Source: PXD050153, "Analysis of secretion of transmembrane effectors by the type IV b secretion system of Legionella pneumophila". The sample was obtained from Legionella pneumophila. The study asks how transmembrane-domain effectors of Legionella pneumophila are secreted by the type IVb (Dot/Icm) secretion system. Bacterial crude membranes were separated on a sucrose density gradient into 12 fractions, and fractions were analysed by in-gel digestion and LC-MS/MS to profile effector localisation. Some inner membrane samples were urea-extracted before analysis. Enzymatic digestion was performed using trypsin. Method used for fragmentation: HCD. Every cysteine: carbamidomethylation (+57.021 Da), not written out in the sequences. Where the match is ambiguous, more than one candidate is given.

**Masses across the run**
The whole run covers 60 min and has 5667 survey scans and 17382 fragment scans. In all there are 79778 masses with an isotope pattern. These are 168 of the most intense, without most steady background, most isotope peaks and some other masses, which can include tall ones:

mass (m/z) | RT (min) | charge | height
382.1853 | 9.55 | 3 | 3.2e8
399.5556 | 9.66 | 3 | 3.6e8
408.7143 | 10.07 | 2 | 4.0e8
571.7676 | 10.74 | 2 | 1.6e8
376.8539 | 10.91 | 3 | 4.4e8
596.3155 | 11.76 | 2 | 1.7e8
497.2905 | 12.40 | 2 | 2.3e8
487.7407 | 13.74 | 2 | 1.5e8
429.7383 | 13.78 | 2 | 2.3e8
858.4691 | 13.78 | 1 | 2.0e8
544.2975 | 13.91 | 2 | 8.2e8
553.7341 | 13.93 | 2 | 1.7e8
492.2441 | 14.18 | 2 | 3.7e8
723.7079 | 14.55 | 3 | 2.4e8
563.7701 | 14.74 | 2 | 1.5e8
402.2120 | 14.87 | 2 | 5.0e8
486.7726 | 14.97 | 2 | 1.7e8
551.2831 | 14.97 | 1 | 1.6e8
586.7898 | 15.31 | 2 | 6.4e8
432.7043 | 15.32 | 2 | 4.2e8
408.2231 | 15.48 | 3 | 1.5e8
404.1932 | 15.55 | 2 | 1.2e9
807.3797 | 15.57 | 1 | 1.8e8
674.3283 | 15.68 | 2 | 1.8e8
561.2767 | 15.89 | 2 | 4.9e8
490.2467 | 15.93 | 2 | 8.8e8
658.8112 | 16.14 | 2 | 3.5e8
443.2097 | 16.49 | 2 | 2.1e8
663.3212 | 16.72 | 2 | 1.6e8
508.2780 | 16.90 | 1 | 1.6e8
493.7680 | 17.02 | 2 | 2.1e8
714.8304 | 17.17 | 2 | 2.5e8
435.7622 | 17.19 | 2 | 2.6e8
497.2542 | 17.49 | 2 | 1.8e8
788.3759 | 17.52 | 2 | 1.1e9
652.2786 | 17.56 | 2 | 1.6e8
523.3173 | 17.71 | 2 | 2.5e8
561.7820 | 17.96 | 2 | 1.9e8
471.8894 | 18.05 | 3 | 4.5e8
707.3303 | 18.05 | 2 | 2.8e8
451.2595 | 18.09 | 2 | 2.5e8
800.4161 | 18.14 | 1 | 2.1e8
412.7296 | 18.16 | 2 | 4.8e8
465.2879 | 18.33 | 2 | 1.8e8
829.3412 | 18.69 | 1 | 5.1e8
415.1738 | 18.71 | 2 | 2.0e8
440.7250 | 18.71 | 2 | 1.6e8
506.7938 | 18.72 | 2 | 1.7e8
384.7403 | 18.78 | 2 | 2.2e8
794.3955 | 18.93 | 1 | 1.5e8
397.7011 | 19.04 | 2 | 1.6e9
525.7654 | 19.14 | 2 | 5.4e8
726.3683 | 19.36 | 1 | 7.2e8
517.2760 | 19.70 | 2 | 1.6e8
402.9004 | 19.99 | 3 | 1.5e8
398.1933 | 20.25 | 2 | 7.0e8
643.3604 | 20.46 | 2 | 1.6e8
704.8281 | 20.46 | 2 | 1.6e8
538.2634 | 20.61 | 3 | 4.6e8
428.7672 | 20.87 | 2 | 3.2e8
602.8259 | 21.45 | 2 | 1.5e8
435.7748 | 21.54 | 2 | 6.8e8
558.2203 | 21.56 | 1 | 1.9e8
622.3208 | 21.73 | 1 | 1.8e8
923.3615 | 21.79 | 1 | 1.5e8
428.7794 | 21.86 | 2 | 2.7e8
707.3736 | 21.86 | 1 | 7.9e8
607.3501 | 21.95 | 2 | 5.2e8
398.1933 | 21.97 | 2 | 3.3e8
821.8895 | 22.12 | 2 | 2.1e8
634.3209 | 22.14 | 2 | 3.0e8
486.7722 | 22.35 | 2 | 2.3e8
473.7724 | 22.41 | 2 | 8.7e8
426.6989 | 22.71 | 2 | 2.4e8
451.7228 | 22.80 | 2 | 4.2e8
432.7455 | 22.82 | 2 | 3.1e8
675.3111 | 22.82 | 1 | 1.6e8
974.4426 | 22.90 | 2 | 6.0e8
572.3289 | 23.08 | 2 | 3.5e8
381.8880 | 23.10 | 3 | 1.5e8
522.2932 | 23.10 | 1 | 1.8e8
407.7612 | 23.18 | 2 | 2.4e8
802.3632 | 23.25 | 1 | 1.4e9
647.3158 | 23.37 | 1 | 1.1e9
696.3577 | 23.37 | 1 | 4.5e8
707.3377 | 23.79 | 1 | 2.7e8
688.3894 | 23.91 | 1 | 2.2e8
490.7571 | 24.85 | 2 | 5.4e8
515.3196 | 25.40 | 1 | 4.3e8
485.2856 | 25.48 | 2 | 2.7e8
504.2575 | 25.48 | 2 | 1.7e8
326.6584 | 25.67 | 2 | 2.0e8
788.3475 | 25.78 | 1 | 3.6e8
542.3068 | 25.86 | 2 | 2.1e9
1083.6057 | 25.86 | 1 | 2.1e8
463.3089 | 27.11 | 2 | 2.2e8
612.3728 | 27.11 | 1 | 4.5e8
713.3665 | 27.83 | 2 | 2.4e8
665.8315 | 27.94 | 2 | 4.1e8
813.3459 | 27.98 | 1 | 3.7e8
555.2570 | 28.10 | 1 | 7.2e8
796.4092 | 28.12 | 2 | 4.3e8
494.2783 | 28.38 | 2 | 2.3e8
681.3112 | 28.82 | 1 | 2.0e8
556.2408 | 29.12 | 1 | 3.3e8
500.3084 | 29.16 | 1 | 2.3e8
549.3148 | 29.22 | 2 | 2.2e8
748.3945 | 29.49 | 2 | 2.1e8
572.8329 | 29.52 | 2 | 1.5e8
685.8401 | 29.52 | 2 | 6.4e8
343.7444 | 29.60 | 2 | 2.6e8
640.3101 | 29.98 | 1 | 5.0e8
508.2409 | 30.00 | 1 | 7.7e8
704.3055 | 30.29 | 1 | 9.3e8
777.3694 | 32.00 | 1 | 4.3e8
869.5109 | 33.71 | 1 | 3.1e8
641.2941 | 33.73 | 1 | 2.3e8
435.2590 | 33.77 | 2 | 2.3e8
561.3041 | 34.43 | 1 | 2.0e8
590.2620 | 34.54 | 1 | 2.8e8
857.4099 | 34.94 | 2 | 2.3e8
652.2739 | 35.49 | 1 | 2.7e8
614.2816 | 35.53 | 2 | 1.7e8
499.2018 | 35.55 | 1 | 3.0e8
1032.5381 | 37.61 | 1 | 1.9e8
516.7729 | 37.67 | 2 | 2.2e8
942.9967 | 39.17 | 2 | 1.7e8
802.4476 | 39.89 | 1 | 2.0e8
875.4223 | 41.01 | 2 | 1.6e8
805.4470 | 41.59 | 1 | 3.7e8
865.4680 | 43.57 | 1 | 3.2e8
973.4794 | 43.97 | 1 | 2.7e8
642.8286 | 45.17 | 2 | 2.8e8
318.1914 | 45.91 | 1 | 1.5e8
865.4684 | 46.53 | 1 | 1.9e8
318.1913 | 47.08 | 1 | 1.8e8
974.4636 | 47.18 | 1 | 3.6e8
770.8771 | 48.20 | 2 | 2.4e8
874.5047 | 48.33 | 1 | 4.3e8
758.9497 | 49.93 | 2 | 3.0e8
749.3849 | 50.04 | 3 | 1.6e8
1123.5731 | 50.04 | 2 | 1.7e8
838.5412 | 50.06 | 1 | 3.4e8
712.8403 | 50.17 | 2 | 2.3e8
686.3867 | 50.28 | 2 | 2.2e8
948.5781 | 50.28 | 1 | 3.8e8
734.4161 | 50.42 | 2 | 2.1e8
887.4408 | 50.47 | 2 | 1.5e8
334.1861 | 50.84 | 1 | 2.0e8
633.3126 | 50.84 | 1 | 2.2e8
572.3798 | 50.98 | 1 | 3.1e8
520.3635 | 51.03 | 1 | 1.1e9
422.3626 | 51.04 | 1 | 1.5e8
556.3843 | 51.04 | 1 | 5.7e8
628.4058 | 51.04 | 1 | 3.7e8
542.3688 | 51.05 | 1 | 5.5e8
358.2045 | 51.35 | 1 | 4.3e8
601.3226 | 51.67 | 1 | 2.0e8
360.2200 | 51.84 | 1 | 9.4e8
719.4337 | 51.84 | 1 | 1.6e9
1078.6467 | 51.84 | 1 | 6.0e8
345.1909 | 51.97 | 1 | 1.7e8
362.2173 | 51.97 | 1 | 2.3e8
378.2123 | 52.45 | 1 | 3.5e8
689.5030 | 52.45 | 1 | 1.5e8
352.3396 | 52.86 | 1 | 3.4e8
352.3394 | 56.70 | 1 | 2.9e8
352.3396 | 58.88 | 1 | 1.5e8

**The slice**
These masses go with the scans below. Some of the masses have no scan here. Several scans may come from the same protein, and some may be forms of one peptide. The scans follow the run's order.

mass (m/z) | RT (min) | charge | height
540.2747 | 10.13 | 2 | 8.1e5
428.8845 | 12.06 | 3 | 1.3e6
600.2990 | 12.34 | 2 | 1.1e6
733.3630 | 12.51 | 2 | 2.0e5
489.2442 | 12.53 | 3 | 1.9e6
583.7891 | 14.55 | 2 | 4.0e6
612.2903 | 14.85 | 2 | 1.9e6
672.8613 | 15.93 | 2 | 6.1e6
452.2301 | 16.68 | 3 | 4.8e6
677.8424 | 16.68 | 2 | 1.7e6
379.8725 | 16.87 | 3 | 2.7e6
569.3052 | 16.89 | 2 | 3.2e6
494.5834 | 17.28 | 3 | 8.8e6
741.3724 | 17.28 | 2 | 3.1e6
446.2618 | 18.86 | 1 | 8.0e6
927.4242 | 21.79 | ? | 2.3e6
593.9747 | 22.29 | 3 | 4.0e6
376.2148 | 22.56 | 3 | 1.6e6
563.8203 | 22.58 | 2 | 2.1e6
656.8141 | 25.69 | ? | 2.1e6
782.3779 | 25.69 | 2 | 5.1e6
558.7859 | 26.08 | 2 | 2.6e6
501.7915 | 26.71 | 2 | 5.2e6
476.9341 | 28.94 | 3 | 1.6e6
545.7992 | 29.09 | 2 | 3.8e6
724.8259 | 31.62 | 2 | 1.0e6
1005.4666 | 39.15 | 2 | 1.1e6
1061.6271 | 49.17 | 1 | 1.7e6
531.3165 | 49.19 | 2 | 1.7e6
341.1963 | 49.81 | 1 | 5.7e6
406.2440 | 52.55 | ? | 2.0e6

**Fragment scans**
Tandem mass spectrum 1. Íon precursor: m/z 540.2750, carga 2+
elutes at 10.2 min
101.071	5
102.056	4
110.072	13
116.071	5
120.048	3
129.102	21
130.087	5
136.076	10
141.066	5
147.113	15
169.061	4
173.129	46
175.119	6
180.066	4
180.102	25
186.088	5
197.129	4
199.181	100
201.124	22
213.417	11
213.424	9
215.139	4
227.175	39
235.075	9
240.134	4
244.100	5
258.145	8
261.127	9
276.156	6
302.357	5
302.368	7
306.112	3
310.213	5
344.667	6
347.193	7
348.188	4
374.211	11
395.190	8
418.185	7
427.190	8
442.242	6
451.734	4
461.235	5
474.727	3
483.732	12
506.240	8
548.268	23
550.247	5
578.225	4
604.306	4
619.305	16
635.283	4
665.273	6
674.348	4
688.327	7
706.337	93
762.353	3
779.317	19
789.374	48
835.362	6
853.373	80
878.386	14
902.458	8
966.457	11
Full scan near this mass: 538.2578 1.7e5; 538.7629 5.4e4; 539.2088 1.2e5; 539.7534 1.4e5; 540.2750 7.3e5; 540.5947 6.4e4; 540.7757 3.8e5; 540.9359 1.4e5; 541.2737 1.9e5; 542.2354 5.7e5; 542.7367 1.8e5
Potential peptides: {"ILM(+15.99)SASNAEK": 0.99}
Fragment annotation: [(147.113, "y1"), (276.156, "y2"), (347.193, "y3"), (548.268, "y5"), (706.337, "y7"), (853.373, "y8"), (427.190, "y8^2+"), (966.457, "y9"), (483.732, "y9^2+"), (227.175, "b2"), (374.211, "b3"), (129.102, "y1-H2O"), (130.087, "y1-NH3"), (258.145, "y2-H2O"), (688.327, "y7-H2O"), (344.667, "y7-H2O^2+"), (789.374, "y8-CH4SO"), (835.362, "y8-H2O"), (395.190, "y8-CH4SO^2+"), (418.185, "y8-H2O^2+"), (902.458, "y9-CH4SO"), (451.734, "y9-CH4SO^2+"), (474.727, "y9-H2O^2+"), (310.213, "b3-CH4SO"), (199.181, "a2"), (186.088, "int. NA"), (235.075, "int. M(+15.99)S"), (261.127, "int. LM(+15.99)"), (306.112, "int. M(+15.99)SA"), (102.056, "imm E")]

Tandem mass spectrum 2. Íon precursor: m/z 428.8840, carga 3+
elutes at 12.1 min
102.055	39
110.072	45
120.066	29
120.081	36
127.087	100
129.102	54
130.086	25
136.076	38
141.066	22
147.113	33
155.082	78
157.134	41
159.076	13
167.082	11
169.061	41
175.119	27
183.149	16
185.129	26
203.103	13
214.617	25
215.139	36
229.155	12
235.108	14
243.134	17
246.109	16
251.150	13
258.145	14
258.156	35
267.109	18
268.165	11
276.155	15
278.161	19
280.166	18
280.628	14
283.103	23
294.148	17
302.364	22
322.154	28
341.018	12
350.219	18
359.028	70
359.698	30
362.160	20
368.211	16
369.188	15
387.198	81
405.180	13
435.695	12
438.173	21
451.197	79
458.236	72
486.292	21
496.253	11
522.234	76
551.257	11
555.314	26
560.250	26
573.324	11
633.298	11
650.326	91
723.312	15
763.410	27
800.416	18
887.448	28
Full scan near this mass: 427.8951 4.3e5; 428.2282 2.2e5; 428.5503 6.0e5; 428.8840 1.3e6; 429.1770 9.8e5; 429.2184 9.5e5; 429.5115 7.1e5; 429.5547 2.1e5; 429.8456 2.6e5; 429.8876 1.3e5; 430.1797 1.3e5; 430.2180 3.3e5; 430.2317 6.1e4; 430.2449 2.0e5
Potential peptides: {"VLHEGNIAEM(+15.99)R": 0.99}
Fragment annotation: [(175.119, "y1"), (322.154, "y2"), (451.197, "y3"), (522.234, "y4"), (350.219, "b3"), (650.326, "b6"), (763.410, "b7"), (258.156, "y2-CH4SO"), (387.198, "y3-CH4SO"), (458.236, "y4-CH4SO"), (633.298, "b6-NH3"), (438.173, "int. HEGN"), (102.055, "imm E"), (110.072, "imm H")]

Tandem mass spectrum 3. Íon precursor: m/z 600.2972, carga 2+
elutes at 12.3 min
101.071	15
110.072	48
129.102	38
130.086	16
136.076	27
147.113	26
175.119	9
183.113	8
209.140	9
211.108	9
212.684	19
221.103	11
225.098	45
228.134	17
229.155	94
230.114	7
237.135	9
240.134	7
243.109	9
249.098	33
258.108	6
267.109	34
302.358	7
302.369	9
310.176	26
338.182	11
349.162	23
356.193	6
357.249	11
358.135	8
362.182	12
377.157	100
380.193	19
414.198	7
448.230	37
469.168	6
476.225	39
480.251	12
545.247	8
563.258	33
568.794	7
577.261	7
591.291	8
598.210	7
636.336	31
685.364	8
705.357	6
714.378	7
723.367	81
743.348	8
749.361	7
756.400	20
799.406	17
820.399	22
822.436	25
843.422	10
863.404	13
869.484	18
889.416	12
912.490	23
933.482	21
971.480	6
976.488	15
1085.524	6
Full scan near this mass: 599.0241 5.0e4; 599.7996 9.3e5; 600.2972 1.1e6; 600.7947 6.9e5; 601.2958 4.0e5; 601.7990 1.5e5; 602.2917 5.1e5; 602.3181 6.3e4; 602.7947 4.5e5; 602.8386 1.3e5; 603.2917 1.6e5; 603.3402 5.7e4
Potential peptides: {"EHLAAM(+15.99)DQLR": 0.90}
Fragment annotation: [(175.119, "y1"), (749.361, "y6"), (820.399, "y7"), (933.482, "y8"), (267.109, "b2"), (380.193, "b3"), (685.364, "y6-CH4SO"), (756.400, "y7-CH4SO"), (869.484, "y8-CH4SO"), (249.098, "b2-H2O"), (362.182, "b3-H2O"), (591.291, "parent-H2O^2+"), (101.071, "imm Q"), (110.072, "imm H")]

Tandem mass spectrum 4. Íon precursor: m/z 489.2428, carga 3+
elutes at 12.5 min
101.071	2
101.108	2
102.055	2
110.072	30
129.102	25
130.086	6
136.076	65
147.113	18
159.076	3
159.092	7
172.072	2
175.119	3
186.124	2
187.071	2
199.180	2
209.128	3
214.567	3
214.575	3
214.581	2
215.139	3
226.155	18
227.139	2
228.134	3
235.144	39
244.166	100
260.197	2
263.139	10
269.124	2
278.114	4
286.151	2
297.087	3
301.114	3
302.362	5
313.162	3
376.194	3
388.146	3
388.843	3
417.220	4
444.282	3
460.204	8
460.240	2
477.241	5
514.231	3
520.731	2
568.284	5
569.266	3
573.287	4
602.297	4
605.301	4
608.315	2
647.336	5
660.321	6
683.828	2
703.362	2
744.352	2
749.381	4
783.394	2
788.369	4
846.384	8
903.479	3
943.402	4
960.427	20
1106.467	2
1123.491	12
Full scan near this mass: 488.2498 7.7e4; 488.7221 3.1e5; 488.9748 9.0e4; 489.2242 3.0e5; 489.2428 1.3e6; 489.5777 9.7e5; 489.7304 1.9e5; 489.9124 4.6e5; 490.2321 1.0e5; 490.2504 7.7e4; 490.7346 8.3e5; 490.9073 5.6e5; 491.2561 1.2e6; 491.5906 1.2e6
Potential peptides: {"VYNGESLKDTDPK": 0.99}
Fragment annotation: [(147.113, "y1"), (244.166, "y2"), (460.240, "y4"), (703.362, "y6"), (903.479, "y8"), (602.297, "y11^2+"), (683.828, "y12^2+"), (263.139, "b2"), (129.102, "y1-H2O"), (130.086, "y1-NH3"), (226.155, "y2-H2O"), (227.139, "y2-NH3"), (235.144, "a2"), (159.076, "int. GE-CO"), (172.072, "int. NG"), (187.071, "int. GE"), (278.114, "int. YN"), (301.114, "int. NGE"), (388.146, "int. NGES"), (460.204, "int. KDTD"), (101.108, "imm K"), (102.055, "imm E"), (136.076, "imm Y")]

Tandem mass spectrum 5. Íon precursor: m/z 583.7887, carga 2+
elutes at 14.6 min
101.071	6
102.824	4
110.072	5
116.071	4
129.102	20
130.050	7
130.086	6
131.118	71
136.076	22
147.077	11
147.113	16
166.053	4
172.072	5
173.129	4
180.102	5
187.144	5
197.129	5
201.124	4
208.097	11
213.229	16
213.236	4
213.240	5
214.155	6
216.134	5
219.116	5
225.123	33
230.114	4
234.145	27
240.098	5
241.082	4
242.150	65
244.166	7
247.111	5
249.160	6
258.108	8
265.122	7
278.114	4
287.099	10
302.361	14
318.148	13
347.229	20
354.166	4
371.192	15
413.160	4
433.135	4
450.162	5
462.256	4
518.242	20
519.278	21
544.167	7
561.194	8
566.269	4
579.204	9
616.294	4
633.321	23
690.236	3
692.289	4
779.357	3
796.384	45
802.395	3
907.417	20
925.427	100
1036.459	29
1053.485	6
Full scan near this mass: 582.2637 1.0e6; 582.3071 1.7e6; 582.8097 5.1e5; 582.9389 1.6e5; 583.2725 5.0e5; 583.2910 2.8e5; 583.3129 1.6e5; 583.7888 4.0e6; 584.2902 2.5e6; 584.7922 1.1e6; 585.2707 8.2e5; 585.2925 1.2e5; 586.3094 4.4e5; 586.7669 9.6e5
Potential peptides: {"LQEYNGDISK": 0.99}
Fragment annotation: [(147.113, "y1"), (234.145, "y2"), (347.229, "y3"), (462.256, "y4"), (519.278, "y5"), (633.321, "y6"), (796.384, "y7"), (925.427, "y8"), (1053.485, "y9"), (242.150, "b2"), (371.192, "b3"), (129.102, "y1-H2O"), (130.086, "y1-NH3"), (216.134, "y2-H2O"), (616.294, "y6-NH3"), (779.357, "y7-NH3"), (907.417, "y8-H2O"), (1036.459, "y9-NH3"), (518.242, "y9-H2O^2+"), (225.123, "b2-NH3"), (354.166, "b3-NH3"), (214.155, "a2"), (172.072, "int. NG"), (173.129, "int. IS-CO"), (201.124, "int. IS"), (230.114, "int. QE-CO"), (240.098, "int. QE-H2O"), (258.108, "int. QE"), (278.114, "int. YN"), (287.099, "int. NGD"), (450.162, "int. YNGD"), (101.071, "imm Q"), (136.076, "imm Y")]

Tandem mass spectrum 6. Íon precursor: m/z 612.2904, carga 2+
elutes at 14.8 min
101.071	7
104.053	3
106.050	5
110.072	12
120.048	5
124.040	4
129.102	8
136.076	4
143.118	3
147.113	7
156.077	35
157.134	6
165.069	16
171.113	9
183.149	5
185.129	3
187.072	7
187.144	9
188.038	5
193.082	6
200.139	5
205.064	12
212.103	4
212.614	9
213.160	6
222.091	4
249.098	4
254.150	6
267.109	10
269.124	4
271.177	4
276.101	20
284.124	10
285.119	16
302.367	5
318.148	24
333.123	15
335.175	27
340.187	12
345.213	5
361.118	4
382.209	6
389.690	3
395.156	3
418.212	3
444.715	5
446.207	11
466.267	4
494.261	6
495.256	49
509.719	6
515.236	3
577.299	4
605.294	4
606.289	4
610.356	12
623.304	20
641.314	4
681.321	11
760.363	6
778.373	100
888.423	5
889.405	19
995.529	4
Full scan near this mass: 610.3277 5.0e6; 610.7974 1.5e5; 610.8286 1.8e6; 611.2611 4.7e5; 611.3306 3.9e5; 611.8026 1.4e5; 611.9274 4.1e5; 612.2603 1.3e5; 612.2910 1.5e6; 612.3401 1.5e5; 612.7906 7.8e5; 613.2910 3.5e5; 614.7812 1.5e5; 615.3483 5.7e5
Potential peptides: {"LGM(+15.99)QPGEPIEH": 0.99}
Fragment annotation: [(156.077, "y1"), (285.119, "y2"), (495.256, "y4"), (681.321, "y6"), (778.373, "y7"), (389.690, "y7^2+"), (171.113, "b2"), (318.148, "b3"), (446.207, "b4"), (267.109, "y2-H2O"), (606.289, "y5-H2O"), (760.363, "y7-H2O"), (888.423, "y8-H2O"), (889.405, "y8-NH3"), (444.715, "y8-H2O^2+"), (254.150, "b3-CH4SO"), (382.209, "b4-CH4SO"), (143.118, "a2"), (418.212, "a4"), (187.072, "int. GE"), (205.064, "int. GM(+15.99)"), (276.101, "int. M(+15.99)Q"), (284.124, "int. PGE"), (333.123, "int. GM(+15.99)Q"), (340.187, "int. EPI"), (494.261, "int. PGEPI"), (623.304, "int. PGEPIE"), (101.071, "imm Q"), (104.053, "imm M"), (110.072, "imm H")]

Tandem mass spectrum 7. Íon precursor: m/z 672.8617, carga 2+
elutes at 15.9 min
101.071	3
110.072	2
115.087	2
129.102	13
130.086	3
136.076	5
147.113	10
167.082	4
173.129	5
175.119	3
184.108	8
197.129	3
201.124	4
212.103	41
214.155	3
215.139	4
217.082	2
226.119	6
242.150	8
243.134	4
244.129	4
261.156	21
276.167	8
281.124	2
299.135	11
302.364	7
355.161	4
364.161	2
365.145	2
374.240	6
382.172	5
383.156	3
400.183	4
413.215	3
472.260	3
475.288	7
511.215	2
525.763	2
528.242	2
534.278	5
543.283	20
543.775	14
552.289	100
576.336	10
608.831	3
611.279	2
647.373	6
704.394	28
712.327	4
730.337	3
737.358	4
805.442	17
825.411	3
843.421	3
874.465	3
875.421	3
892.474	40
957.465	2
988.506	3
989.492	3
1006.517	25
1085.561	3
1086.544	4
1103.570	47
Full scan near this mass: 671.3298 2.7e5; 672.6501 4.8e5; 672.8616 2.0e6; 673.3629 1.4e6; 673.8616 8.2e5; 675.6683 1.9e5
Potential peptides: {"AGIPNSTGATTINK": 0.99}
Fragment annotation: [(147.113, "y1"), (261.156, "y2"), (374.240, "y3"), (475.288, "y4"), (576.336, "y5"), (647.373, "y6"), (704.394, "y7"), (805.442, "y8"), (892.474, "y9"), (1006.517, "y10"), (1103.570, "y11"), (552.289, "y11^2+"), (608.831, "y12^2+"), (242.150, "b3"), (129.102, "y1-H2O"), (130.086, "y1-NH3"), (244.129, "y2-NH3"), (874.465, "y9-H2O"), (988.506, "y10-H2O"), (989.492, "y10-NH3"), (1085.561, "y11-H2O"), (1086.544, "y11-NH3"), (543.283, "y11-H2O^2+"), (543.775, "y11-NH3^2+"), (101.071, "a2"), (214.155, "a3"), (184.108, "int. PN-CO"), (197.129, "int. TI-H2O"), (212.103, "int. PN"), (215.139, "int. TI"), (281.124, "int. PNS-H2O"), (299.135, "int. PNS"), (400.183, "int. PNST"), (528.242, "int. PNSTGA")]

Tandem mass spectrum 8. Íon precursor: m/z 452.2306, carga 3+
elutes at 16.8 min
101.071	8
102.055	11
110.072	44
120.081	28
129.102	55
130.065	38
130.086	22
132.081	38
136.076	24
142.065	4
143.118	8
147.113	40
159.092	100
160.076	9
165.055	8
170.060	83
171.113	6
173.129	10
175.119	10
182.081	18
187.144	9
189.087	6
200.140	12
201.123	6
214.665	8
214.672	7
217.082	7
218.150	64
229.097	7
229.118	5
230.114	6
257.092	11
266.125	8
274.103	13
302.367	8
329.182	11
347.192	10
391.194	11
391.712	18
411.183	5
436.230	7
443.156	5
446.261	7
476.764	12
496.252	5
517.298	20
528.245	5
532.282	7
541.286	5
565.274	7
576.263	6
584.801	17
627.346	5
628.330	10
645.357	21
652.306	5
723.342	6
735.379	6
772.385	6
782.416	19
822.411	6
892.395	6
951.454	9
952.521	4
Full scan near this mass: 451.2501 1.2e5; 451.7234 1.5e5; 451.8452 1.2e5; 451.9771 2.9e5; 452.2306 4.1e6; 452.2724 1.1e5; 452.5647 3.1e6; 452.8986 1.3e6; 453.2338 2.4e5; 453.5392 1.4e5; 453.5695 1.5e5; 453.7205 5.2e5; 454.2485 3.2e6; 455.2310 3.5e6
Potential peptides: {"WSEGLHQAVEAK": 0.99}
Fragment annotation: [(147.113, "y1"), (218.150, "y2"), (347.192, "y3"), (446.261, "y4"), (517.298, "y5"), (645.357, "y6"), (782.416, "y7"), (391.712, "y7^2+"), (952.521, "y9"), (476.764, "y9^2+"), (541.286, "y10^2+"), (584.801, "y11^2+"), (129.102, "y1-H2O"), (130.086, "y1-NH3"), (200.140, "y2-H2O"), (201.123, "y2-NH3"), (329.182, "y3-H2O"), (627.346, "y6-H2O"), (628.330, "y6-NH3"), (532.282, "y10-H2O^2+"), (411.183, "b7-NH3^2+"), (892.395, "b8-NH3"), (143.118, "int. GL-CO"), (171.113, "int. GL"), (189.087, "int. SE-CO"), (217.082, "int. SE"), (229.118, "int. VE"), (266.125, "int. HQ"), (274.103, "int. SEG"), (436.230, "int. GLHQ"), (101.071, "imm Q"), (102.055, "imm E"), (110.072, "imm H"), (159.092, "imm W")]

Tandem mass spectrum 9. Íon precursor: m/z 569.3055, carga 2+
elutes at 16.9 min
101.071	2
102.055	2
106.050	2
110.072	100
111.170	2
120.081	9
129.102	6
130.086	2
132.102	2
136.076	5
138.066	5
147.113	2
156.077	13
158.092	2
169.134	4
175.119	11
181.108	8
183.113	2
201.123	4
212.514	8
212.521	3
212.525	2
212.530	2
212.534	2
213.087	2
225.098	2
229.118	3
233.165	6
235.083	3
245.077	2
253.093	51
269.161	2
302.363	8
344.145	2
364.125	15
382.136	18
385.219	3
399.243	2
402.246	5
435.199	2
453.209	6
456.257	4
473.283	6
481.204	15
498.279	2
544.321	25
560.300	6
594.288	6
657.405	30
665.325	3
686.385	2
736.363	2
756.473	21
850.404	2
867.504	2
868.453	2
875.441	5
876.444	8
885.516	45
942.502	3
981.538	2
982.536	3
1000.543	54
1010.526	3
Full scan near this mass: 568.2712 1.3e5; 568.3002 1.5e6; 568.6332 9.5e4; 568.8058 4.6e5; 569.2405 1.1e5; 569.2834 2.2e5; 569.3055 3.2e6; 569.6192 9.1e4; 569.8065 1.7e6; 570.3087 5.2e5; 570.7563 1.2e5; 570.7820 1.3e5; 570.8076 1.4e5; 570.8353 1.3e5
Potential peptides: {"HDEVIAAGGLR": 0.99}
Fragment annotation: [(175.119, "y1"), (402.246, "y4"), (473.283, "y5"), (544.321, "y6"), (657.405, "y7"), (756.473, "y8"), (885.516, "y9"), (1000.543, "y10"), (253.093, "b2"), (382.136, "b3"), (481.204, "b4"), (594.288, "b5"), (665.325, "b6"), (736.363, "b7"), (850.404, "b9"), (158.092, "y1-NH3"), (385.219, "y4-NH3"), (456.257, "y5-NH3"), (867.504, "y9-H2O"), (982.536, "y10-H2O"), (235.083, "b2-H2O"), (364.125, "b3-H2O"), (225.098, "a2"), (453.209, "a4"), (560.300, "parent-H2O^2+"), (201.123, "int. EV-CO"), (229.118, "int. EV"), (245.077, "int. DE"), (344.145, "int. DEV"), (102.055, "imm E"), (110.072, "imm H")]

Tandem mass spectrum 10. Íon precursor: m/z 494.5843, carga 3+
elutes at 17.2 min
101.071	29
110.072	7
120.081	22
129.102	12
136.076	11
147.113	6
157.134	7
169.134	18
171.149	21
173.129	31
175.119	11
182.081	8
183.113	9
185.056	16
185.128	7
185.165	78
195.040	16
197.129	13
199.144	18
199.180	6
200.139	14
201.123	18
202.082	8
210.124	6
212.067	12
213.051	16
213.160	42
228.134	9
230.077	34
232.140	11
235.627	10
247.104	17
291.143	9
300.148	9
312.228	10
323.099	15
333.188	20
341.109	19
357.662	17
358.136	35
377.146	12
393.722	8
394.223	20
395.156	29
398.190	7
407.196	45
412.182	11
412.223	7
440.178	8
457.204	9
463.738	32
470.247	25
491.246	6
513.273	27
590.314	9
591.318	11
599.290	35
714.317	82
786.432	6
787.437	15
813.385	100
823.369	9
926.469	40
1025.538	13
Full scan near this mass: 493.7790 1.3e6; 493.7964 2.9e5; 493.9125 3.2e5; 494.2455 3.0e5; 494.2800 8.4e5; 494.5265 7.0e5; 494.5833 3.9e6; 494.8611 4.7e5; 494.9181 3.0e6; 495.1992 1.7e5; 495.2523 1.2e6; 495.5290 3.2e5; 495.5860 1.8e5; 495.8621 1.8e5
Potential peptides: {"DNQVVIVDEHTGR": 0.99}
Fragment annotation: [(175.119, "y1"), (232.140, "y2"), (333.188, "y3"), (470.247, "y4"), (235.627, "y4^2+"), (599.290, "y5"), (300.148, "y5^2+"), (714.317, "y6"), (357.662, "y6^2+"), (813.385, "y7"), (407.196, "y7^2+"), (926.469, "y8"), (463.738, "y8^2+"), (1025.538, "y9"), (513.273, "y9^2+"), (230.077, "b2"), (358.136, "b3"), (457.204, "b4"), (291.143, "y5-H2O^2+"), (398.190, "y7-H2O^2+"), (212.067, "b2-H2O"), (213.051, "b2-NH3"), (341.109, "b3-NH3"), (440.178, "b4-NH3"), (202.082, "a2"), (171.149, "int. VV-CO"), (185.165, "int. VI-CO"), (199.144, "int. VV"), (200.139, "int. QV-CO"), (213.160, "int. VI"), (228.134, "int. QV"), (312.228, "int. VVI"), (101.071, "imm Q"), (110.072, "imm H")]

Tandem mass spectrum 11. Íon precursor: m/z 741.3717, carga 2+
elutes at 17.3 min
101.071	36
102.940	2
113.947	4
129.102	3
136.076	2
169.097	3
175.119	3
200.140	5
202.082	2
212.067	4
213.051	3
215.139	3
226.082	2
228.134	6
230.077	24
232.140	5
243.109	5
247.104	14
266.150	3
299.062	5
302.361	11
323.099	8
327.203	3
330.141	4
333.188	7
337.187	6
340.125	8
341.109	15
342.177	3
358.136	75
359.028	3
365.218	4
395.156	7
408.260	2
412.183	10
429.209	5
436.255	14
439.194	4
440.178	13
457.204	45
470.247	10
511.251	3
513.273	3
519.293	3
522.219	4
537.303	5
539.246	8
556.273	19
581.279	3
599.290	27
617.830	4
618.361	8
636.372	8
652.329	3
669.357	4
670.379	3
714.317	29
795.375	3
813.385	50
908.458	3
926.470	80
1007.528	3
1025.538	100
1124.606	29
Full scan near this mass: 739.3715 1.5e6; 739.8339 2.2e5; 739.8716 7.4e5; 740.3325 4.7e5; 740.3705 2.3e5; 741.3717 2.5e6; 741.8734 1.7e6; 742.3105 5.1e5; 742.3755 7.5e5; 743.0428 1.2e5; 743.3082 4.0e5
The same neutral mass as scan 10, in a different charge state and at about the same time. Shared peaks include scan 10's y3, y4, y5, y6, y7, y8, y9 and y9^2+.
Potential peptides: {"DNQVVIVDEHTGR": 0.99}
Fragment annotation: [(175.119, "y1"), (232.140, "y2"), (333.188, "y3"), (470.247, "y4"), (599.290, "y5"), (714.317, "y6"), (813.385, "y7"), (926.470, "y8"), (1025.538, "y9"), (513.273, "y9^2+"), (1124.606, "y10"), (230.077, "b2"), (358.136, "b3"), (457.204, "b4"), (556.273, "b5"), (669.357, "b6"), (581.279, "y5-H2O"), (795.375, "y7-H2O"), (908.458, "y8-H2O"), (1007.528, "y9-H2O"), (617.830, "y11-H2O^2+"), (212.067, "b2-H2O"), (213.051, "b2-NH3"), (340.125, "b3-H2O"), (341.109, "b3-NH3"), (439.194, "b4-H2O"), (440.178, "b4-NH3"), (539.246, "b5-NH3"), (652.329, "b6-NH3"), (202.082, "a2"), (330.141, "a3"), (429.209, "a4"), (200.140, "int. QV-CO"), (228.134, "int. QV"), (243.109, "int. NQ"), (327.203, "int. QVV"), (342.177, "int. NQV"), (101.071, "imm Q")]

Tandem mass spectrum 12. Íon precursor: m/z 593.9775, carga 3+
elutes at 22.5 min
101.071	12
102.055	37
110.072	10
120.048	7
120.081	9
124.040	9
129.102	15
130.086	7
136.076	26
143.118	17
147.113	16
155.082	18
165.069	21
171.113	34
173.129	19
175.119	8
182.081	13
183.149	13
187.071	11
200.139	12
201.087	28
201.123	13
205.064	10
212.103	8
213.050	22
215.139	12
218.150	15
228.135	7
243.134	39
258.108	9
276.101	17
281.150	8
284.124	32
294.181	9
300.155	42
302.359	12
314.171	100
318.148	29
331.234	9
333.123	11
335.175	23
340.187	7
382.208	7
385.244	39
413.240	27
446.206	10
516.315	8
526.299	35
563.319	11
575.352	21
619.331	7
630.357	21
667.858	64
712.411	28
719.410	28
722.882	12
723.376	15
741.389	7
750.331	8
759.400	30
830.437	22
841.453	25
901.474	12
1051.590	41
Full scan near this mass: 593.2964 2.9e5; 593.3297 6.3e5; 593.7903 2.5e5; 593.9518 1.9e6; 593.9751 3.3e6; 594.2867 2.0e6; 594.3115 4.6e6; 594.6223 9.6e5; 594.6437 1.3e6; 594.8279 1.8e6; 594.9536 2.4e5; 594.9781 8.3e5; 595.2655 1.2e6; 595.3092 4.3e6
Compared with scan 6, this peptide measures about 556.34 Da heavier. Shared peaks include that scan's b2, b3 and b4. Shifted by that mass, divided by the ion's charge: that scan's y1 to 712.411 (y6 here), y2 to 841.453 (y7 here), y4 to 1051.590 (y9 here), y7^2+ to 667.858 (y12^2+ here).
Potential peptides: {"LGM(+15.99)QPGEPIEHSLVTR": 0.99}
Fragment annotation: [(175.119, "y1"), (575.352, "y5"), (712.411, "y6"), (841.453, "y7"), (1051.590, "y9"), (526.299, "y9^2+"), (619.331, "y11^2+"), (667.858, "y12^2+"), (171.113, "b2"), (318.148, "b3"), (446.206, "b4"), (722.882, "y13-H2O^2+"), (723.376, "y13-NH3^2+"), (382.208, "b4-CH4SO"), (143.118, "a2"), (284.124, "int. PGE"), (333.123, "int. GM(+15.99)Q"), (340.187, "int. EPI"), (101.071, "imm Q"), (102.055, "imm E"), (110.072, "imm H")]

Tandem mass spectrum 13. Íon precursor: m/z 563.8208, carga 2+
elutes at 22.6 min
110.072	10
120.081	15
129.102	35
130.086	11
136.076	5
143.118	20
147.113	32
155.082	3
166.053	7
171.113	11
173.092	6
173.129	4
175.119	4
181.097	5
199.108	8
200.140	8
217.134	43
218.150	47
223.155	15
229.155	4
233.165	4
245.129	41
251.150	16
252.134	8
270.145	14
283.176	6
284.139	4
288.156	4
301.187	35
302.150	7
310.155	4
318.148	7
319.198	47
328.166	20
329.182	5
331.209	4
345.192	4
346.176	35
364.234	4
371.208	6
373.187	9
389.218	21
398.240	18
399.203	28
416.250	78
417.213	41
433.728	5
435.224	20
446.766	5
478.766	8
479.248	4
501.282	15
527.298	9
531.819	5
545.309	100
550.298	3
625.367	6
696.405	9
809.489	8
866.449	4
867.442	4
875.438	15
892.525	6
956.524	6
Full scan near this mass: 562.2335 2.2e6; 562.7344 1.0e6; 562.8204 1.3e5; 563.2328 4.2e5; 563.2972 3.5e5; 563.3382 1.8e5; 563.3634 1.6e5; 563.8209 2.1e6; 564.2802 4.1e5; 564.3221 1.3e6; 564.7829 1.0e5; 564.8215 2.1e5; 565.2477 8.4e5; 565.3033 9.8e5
Potential peptides: {"AVM(+15.99)LAHDLIK": 0.90}
Fragment annotation: [(147.113, "y1"), (625.367, "y5"), (696.405, "y6"), (809.489, "y7"), (956.524, "y8"), (478.766, "y8^2+"), (171.113, "b2"), (318.148, "b3"), (867.442, "b8"), (129.102, "y1-H2O"), (130.086, "y1-NH3"), (892.525, "y8-CH4SO"), (446.766, "y8-CH4SO^2+"), (143.118, "a2"), (531.819, "parent-CH4SO^2+"), (110.072, "imm H")]

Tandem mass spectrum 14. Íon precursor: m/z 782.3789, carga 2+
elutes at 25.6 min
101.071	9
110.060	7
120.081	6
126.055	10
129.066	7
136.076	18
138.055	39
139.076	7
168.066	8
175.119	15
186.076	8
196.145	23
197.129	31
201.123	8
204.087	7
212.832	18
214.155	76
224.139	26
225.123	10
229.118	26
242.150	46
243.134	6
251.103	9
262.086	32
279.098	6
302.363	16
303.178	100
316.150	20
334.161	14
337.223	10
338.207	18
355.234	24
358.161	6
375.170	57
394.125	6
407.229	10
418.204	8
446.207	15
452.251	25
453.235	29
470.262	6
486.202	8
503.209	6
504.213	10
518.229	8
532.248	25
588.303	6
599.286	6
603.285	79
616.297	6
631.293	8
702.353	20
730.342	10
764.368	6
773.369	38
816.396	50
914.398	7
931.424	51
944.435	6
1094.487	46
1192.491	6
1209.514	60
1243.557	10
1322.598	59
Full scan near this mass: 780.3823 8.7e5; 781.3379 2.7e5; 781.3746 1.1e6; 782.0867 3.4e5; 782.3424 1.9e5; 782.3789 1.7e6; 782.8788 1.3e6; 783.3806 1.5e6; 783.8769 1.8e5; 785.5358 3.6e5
Potential peptides: {"QLLDYDNVANDQR": 0.90}
Fragment annotation: [(175.119, "y1"), (303.178, "y2"), (418.204, "y3"), (532.248, "y4"), (603.285, "y5"), (702.353, "y6"), (816.396, "y7"), (931.424, "y8"), (1094.487, "y9"), (1209.514, "y10"), (1322.598, "y11"), (242.150, "b2"), (355.234, "b3"), (470.262, "b4"), (914.398, "y8-NH3"), (1192.491, "y10-NH3"), (224.139, "b2-H2O"), (225.123, "b2-NH3"), (337.223, "b3-H2O"), (338.207, "b3-NH3"), (452.251, "b4-H2O"), (453.235, "b4-NH3"), (616.297, "b5-NH3"), (730.342, "b6-H2O"), (944.435, "b8-NH3"), (1243.557, "b11-H2O"), (101.071, "a1"), (214.155, "a2"), (773.369, "parent-H2O^2+"), (201.123, "int. LD-CO"), (229.118, "int. LD"), (251.103, "int. DY-CO"), (279.098, "int. DY"), (394.125, "int. DYD"), (136.076, "imm Y")]

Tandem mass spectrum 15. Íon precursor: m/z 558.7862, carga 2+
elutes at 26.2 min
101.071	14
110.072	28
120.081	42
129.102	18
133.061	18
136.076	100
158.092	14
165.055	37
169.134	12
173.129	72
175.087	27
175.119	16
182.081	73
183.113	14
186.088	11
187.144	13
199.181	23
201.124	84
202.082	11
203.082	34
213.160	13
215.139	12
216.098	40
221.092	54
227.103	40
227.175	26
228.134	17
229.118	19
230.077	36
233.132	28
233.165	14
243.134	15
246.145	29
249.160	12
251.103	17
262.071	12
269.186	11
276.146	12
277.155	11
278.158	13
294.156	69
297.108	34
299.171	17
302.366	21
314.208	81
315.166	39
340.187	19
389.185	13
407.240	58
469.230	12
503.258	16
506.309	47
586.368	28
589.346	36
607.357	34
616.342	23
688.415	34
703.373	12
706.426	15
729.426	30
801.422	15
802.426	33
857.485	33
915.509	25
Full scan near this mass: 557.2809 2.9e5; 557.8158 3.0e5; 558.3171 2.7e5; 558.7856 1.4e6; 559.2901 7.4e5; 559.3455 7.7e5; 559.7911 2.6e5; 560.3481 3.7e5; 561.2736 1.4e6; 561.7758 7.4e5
Potential peptides: {"GVHIVTVNDY": 0.99}
Fragment annotation: [(182.081, "y1"), (297.108, "y2"), (294.156, "b3"), (407.240, "b4"), (506.309, "b5"), (607.357, "b6"), (706.426, "b7"), (276.146, "b3-H2O"), (589.346, "b6-H2O"), (688.415, "b7-H2O"), (129.102, "a2"), (314.208, "int. IVT"), (315.166, "int. TVN"), (110.072, "imm H"), (136.076, "imm Y")]

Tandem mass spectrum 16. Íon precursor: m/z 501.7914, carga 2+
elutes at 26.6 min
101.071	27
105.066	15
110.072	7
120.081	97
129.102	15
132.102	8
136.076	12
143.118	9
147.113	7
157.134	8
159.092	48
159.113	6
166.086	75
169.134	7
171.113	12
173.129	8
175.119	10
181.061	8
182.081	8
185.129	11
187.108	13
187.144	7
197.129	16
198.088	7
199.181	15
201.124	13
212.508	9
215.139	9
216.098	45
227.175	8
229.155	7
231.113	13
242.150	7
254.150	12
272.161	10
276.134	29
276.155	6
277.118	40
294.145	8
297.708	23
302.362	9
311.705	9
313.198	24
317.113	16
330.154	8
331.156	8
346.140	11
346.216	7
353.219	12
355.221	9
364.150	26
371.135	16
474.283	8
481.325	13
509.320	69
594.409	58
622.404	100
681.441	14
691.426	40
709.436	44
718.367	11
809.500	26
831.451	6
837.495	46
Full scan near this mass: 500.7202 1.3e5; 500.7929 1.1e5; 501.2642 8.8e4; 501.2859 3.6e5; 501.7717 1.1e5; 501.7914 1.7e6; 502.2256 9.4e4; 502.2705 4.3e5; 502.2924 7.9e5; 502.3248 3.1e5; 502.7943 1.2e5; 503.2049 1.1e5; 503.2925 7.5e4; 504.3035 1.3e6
Potential peptides: {"VGRPVISQF": 0.98}
Fragment annotation: [(166.086, "y1"), (294.145, "y2"), (313.198, "b3"), (509.320, "b5"), (622.404, "b6"), (311.705, "b6^2+"), (709.436, "b7"), (355.221, "b7^2+"), (837.495, "b8"), (276.134, "y2-H2O"), (277.118, "y2-NH3"), (364.150, "y3-NH3"), (691.426, "b7-H2O"), (346.216, "b7-H2O^2+"), (129.102, "a2"), (481.325, "a5"), (594.409, "a6"), (681.441, "a7"), (809.500, "a8"), (169.134, "int. PV-CO"), (173.129, "int. IS-CO"), (197.129, "int. PV"), (198.088, "int. SQ-H2O"), (201.124, "int. IS"), (216.098, "int. SQ"), (101.071, "imm Q"), (120.081, "imm F")]

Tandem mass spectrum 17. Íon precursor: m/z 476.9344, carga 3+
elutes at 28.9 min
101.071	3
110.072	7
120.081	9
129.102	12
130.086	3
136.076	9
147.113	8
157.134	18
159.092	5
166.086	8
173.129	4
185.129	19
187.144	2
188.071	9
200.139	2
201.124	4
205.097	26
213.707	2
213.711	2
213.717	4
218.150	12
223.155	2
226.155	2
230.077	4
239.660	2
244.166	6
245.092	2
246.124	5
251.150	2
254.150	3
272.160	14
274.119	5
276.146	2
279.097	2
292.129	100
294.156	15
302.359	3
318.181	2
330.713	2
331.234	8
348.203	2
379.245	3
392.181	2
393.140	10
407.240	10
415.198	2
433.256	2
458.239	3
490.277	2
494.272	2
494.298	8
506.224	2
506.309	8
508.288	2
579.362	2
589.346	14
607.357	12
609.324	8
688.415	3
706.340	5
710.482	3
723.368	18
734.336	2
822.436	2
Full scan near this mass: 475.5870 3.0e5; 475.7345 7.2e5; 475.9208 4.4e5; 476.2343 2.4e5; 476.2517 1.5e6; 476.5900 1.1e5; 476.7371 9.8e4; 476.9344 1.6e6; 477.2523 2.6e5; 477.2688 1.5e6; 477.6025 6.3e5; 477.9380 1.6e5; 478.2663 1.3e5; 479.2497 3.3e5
Relative to scan 15, the neutral mass is about 312.22 Da heavier. The peaks in common include that scan's b3, b4, b5 and b6. Shifted by that mass: scan 15's y1 to 494.298 (y4 here), y2 to 609.324 (y5 here).
Potential peptides: {"GVHIVTVNDYLAK": 0.99}
Fragment annotation: [(147.113, "y1"), (218.150, "y2"), (331.234, "y3"), (494.298, "y4"), (609.324, "y5"), (723.368, "y6"), (822.436, "y7"), (294.156, "b3"), (407.240, "b4"), (506.309, "b5"), (607.357, "b6"), (130.086, "y1-NH3"), (200.139, "y2-H2O"), (201.124, "y2-NH3"), (706.340, "y6-NH3"), (276.146, "b3-H2O"), (589.346, "b6-H2O"), (688.415, "b7-H2O"), (129.102, "a2"), (379.245, "a4"), (579.362, "a6"), (392.181, "int. DYL"), (393.140, "int. NDY"), (506.224, "int. NDYL"), (110.072, "imm H"), (136.076, "imm Y")]

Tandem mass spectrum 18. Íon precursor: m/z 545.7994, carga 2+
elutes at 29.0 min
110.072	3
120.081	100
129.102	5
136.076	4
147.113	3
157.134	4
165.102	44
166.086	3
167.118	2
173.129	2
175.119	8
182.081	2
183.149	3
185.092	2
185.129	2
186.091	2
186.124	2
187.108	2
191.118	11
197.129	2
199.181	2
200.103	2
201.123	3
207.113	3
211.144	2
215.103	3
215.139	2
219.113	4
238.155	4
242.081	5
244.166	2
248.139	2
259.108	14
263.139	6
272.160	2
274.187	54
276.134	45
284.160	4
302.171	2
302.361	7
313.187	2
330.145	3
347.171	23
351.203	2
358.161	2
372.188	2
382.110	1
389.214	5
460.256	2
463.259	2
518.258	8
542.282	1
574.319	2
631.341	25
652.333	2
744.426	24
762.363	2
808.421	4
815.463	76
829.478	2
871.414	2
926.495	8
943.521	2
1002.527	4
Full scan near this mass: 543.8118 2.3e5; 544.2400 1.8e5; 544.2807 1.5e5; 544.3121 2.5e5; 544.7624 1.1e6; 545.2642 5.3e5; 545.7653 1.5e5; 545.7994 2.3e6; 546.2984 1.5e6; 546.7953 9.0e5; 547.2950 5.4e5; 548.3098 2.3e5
Potential peptides: {"FQAIIEDVR": 0.99}
Fragment annotation: [(175.119, "y1"), (274.187, "y2"), (389.214, "y3"), (518.258, "y4"), (631.341, "y5"), (744.426, "y6"), (815.463, "y7"), (943.521, "y8"), (276.134, "b2"), (347.171, "b3"), (460.256, "b4"), (372.188, "y3-NH3"), (926.495, "y8-NH3"), (463.259, "y8-H2O^2+"), (259.108, "b2-NH3"), (330.145, "b3-NH3"), (248.139, "a2"), (157.134, "int. AI-CO"), (185.129, "int. AI"), (187.108, "int. DV-CO"), (200.103, "int. QA"), (215.103, "int. DV"), (313.187, "int. QAI"), (358.161, "int. IED"), (120.081, "imm F")]

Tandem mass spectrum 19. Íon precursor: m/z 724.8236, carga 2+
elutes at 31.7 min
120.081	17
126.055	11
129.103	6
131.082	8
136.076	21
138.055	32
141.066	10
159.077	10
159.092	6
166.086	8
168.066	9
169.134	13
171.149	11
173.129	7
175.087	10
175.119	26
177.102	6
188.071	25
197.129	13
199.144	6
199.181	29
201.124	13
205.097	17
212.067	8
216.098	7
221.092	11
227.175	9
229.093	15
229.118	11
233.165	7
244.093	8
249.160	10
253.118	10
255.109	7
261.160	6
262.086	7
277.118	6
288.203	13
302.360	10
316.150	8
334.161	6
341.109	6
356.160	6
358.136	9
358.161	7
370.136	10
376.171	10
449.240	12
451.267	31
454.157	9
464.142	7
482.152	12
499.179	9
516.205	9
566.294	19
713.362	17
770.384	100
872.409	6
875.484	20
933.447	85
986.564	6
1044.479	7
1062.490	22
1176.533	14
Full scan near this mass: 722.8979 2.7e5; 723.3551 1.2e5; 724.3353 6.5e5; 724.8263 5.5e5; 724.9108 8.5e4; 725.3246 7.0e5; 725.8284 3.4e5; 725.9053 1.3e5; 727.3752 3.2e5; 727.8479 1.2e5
Potential peptides: {"GTNNEYGFDYLR": 0.99}
Fragment annotation: [(175.119, "y1"), (288.203, "y2"), (451.267, "y3"), (566.294, "y4"), (713.362, "y5"), (770.384, "y6"), (933.447, "y7"), (1062.490, "y8"), (1176.533, "y9"), (159.077, "b2"), (516.205, "b5"), (1044.479, "y8-H2O"), (141.066, "b2-H2O"), (255.109, "b3-H2O"), (370.136, "b4-NH3"), (499.179, "b5-NH3"), (131.082, "a2"), (177.102, "int. GF-CO"), (205.097, "int. GF"), (216.098, "int. TN"), (221.092, "int. YG"), (229.093, "int. NN"), (244.093, "int. NE"), (358.136, "int. NNE"), (120.081, "imm F"), (136.076, "imm Y")]

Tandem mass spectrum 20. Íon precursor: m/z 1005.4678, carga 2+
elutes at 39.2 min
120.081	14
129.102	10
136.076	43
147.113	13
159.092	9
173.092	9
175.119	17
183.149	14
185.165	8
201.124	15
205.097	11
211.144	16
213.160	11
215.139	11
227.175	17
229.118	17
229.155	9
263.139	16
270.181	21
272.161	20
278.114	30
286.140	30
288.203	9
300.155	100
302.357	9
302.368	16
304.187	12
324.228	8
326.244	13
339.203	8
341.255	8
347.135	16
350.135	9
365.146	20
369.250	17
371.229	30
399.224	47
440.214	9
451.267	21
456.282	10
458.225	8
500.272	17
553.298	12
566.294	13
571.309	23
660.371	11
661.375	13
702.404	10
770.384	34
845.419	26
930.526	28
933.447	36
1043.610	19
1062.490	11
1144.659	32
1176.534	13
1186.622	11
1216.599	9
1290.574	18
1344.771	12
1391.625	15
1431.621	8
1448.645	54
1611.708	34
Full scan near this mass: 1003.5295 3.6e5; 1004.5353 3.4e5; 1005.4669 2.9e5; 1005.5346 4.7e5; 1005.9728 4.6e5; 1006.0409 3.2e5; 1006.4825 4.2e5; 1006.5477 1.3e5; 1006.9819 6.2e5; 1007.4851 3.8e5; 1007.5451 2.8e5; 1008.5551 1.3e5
Against scan 19, the neutral mass is about 561.29 Da heavier. The peaks in common include scan 19's y1, y2, y3, y4, y6, y7, y8 and y9.
Potential peptides: {"ADIVYGTNNEYGFDYLR": 0.99}
Fragment annotation: [(175.119, "y1"), (288.203, "y2"), (451.267, "y3"), (566.294, "y4"), (770.384, "y6"), (933.447, "y7"), (1062.490, "y8"), (1176.534, "y9"), (1290.574, "y10"), (1391.625, "y11"), (1448.645, "y12"), (1611.708, "y13"), (300.155, "b3"), (399.224, "b4"), (1431.621, "y12-NH3"), (272.161, "a3"), (371.229, "a4"), (185.165, "int. IV-CO"), (201.124, "int. DI-CO"), (205.097, "int. GF"), (213.160, "int. IV"), (229.118, "int. DI"), (263.139, "int. VY"), (350.135, "int. EYG"), (120.081, "imm F"), (136.076, "imm Y")]

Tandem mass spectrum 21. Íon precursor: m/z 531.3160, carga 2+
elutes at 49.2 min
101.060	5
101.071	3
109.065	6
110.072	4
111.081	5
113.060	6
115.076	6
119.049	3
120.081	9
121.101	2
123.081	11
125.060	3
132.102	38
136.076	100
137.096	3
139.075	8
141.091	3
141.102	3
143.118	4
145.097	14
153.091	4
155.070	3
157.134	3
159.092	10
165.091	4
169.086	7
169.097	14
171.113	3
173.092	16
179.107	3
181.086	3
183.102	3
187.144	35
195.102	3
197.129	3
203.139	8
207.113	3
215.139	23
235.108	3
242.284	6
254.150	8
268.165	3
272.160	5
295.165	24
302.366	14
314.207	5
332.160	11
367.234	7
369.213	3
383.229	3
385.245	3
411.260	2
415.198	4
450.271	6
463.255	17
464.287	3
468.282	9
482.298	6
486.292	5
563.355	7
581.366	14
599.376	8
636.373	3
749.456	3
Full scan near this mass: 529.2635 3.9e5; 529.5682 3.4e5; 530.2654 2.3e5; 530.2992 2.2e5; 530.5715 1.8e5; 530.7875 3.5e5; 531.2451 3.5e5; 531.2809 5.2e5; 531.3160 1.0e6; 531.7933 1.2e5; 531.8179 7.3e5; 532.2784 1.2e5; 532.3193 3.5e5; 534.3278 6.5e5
Potential peptides: {"TLVATLPAYL": 0.99}
Fragment annotation: [(132.102, "y1"), (295.165, "y2"), (463.255, "y4"), (215.139, "b2"), (314.207, "b3"), (385.245, "b4"), (486.292, "b5"), (599.376, "b6"), (197.129, "b2-H2O"), (367.234, "b4-H2O"), (468.282, "b5-H2O"), (581.366, "b6-H2O"), (749.456, "b8-H2O"), (187.144, "a2"), (141.102, "int. PA-CO"), (143.118, "int. VA-CO"), (145.097, "int. AT-CO"), (169.097, "int. PA"), (171.113, "int. VA"), (173.092, "int. AT"), (207.113, "int. AY-CO"), (235.108, "int. AY"), (254.150, "int. VAT-H2O"), (272.160, "int. VAT"), (332.160, "int. PAY"), (383.229, "int. ATLP"), (136.076, "imm Y")]

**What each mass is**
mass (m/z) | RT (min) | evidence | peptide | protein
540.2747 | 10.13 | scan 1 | ILM(+15.99)SASNAEK | paaJ
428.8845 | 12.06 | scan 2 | VLHEGNIAEM(+15.99)R | secA
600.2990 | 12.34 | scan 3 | EHLAAM(+15.99)DQLR | secA
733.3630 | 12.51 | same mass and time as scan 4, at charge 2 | VYNGESLKDTDPK | Serine protein kinase (A0A131N591)
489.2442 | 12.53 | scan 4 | VYNGESLKDTDPK | Serine protein kinase (A0A131N591)
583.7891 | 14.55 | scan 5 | LQEYNGDISK | Serine protein kinase (A0A131N591)
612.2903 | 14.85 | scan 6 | LGM(+15.99)QPGEPIEH | secA
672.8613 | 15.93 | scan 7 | AGIPNSTGATTINK | paaJ
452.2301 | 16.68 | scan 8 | WSEGLHQAVEAK | secA
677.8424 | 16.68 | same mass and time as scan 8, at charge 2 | WSEGLHQAVEAK | secA
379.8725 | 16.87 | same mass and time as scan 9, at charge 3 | HDEVIAAGGLR | secA
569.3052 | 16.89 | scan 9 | HDEVIAAGGLR | secA
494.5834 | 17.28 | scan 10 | DNQVVIVDEHTGR | secA
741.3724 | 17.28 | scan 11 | DNQVVIVDEHTGR | secA
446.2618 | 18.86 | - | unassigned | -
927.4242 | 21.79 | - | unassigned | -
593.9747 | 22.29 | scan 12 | LGM(+15.99)QPGEPIEHSLVTR | secA
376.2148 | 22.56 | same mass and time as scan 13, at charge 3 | AVM(+15.99)LAHDLIK | paaJ
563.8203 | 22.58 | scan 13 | AVM(+15.99)LAHDLIK | paaJ
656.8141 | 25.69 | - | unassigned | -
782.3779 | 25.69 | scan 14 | QLLDYDNVANDQR | secA
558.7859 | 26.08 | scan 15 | GVHIVTVNDY | secA
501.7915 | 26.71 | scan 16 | VGRPVISQF | secA
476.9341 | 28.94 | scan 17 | GVHIVTVNDYLAK | secA
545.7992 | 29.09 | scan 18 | FQAIIEDVR | secA
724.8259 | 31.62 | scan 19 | GTNNEYGFDYLR | secA
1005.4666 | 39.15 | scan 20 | ADIVYGTNNEYGFDYLR | secA
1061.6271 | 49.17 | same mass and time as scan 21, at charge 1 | TLVATLPAYL | secA
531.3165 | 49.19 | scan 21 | TLVATLPAYL | secA
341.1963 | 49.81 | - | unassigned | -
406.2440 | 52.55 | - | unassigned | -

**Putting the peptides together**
- Scans 1, 7 and 13: 3 peptides of Acetyl-CoA C-acetyltransferase (paaJ, A0A128XET3). These scans cover residues 75-88, 96-105 and 259-268 of its 394 residues.
- Scans 2, 3, 6, 8, 9, 10, 11, 12, 14, 15, 16, 17, 18, 19, 20 and 21: 15 peptides of Protein translocase subunit SecA (secA, Q5ZVH7). These scans cover residues 93-103, 109-118, 125-137, 172-188, 325-337, 344-355, 430-438, 541-551, 606-621, 640-652, 750-758 and 773-782 of its 896 residues.
- Scans 4 and 5: 2 peptides of Serine protein kinase (JBJ86_04250, A0A131N591). These scans cover residues 183-192 and 386-398 of its 643 residues.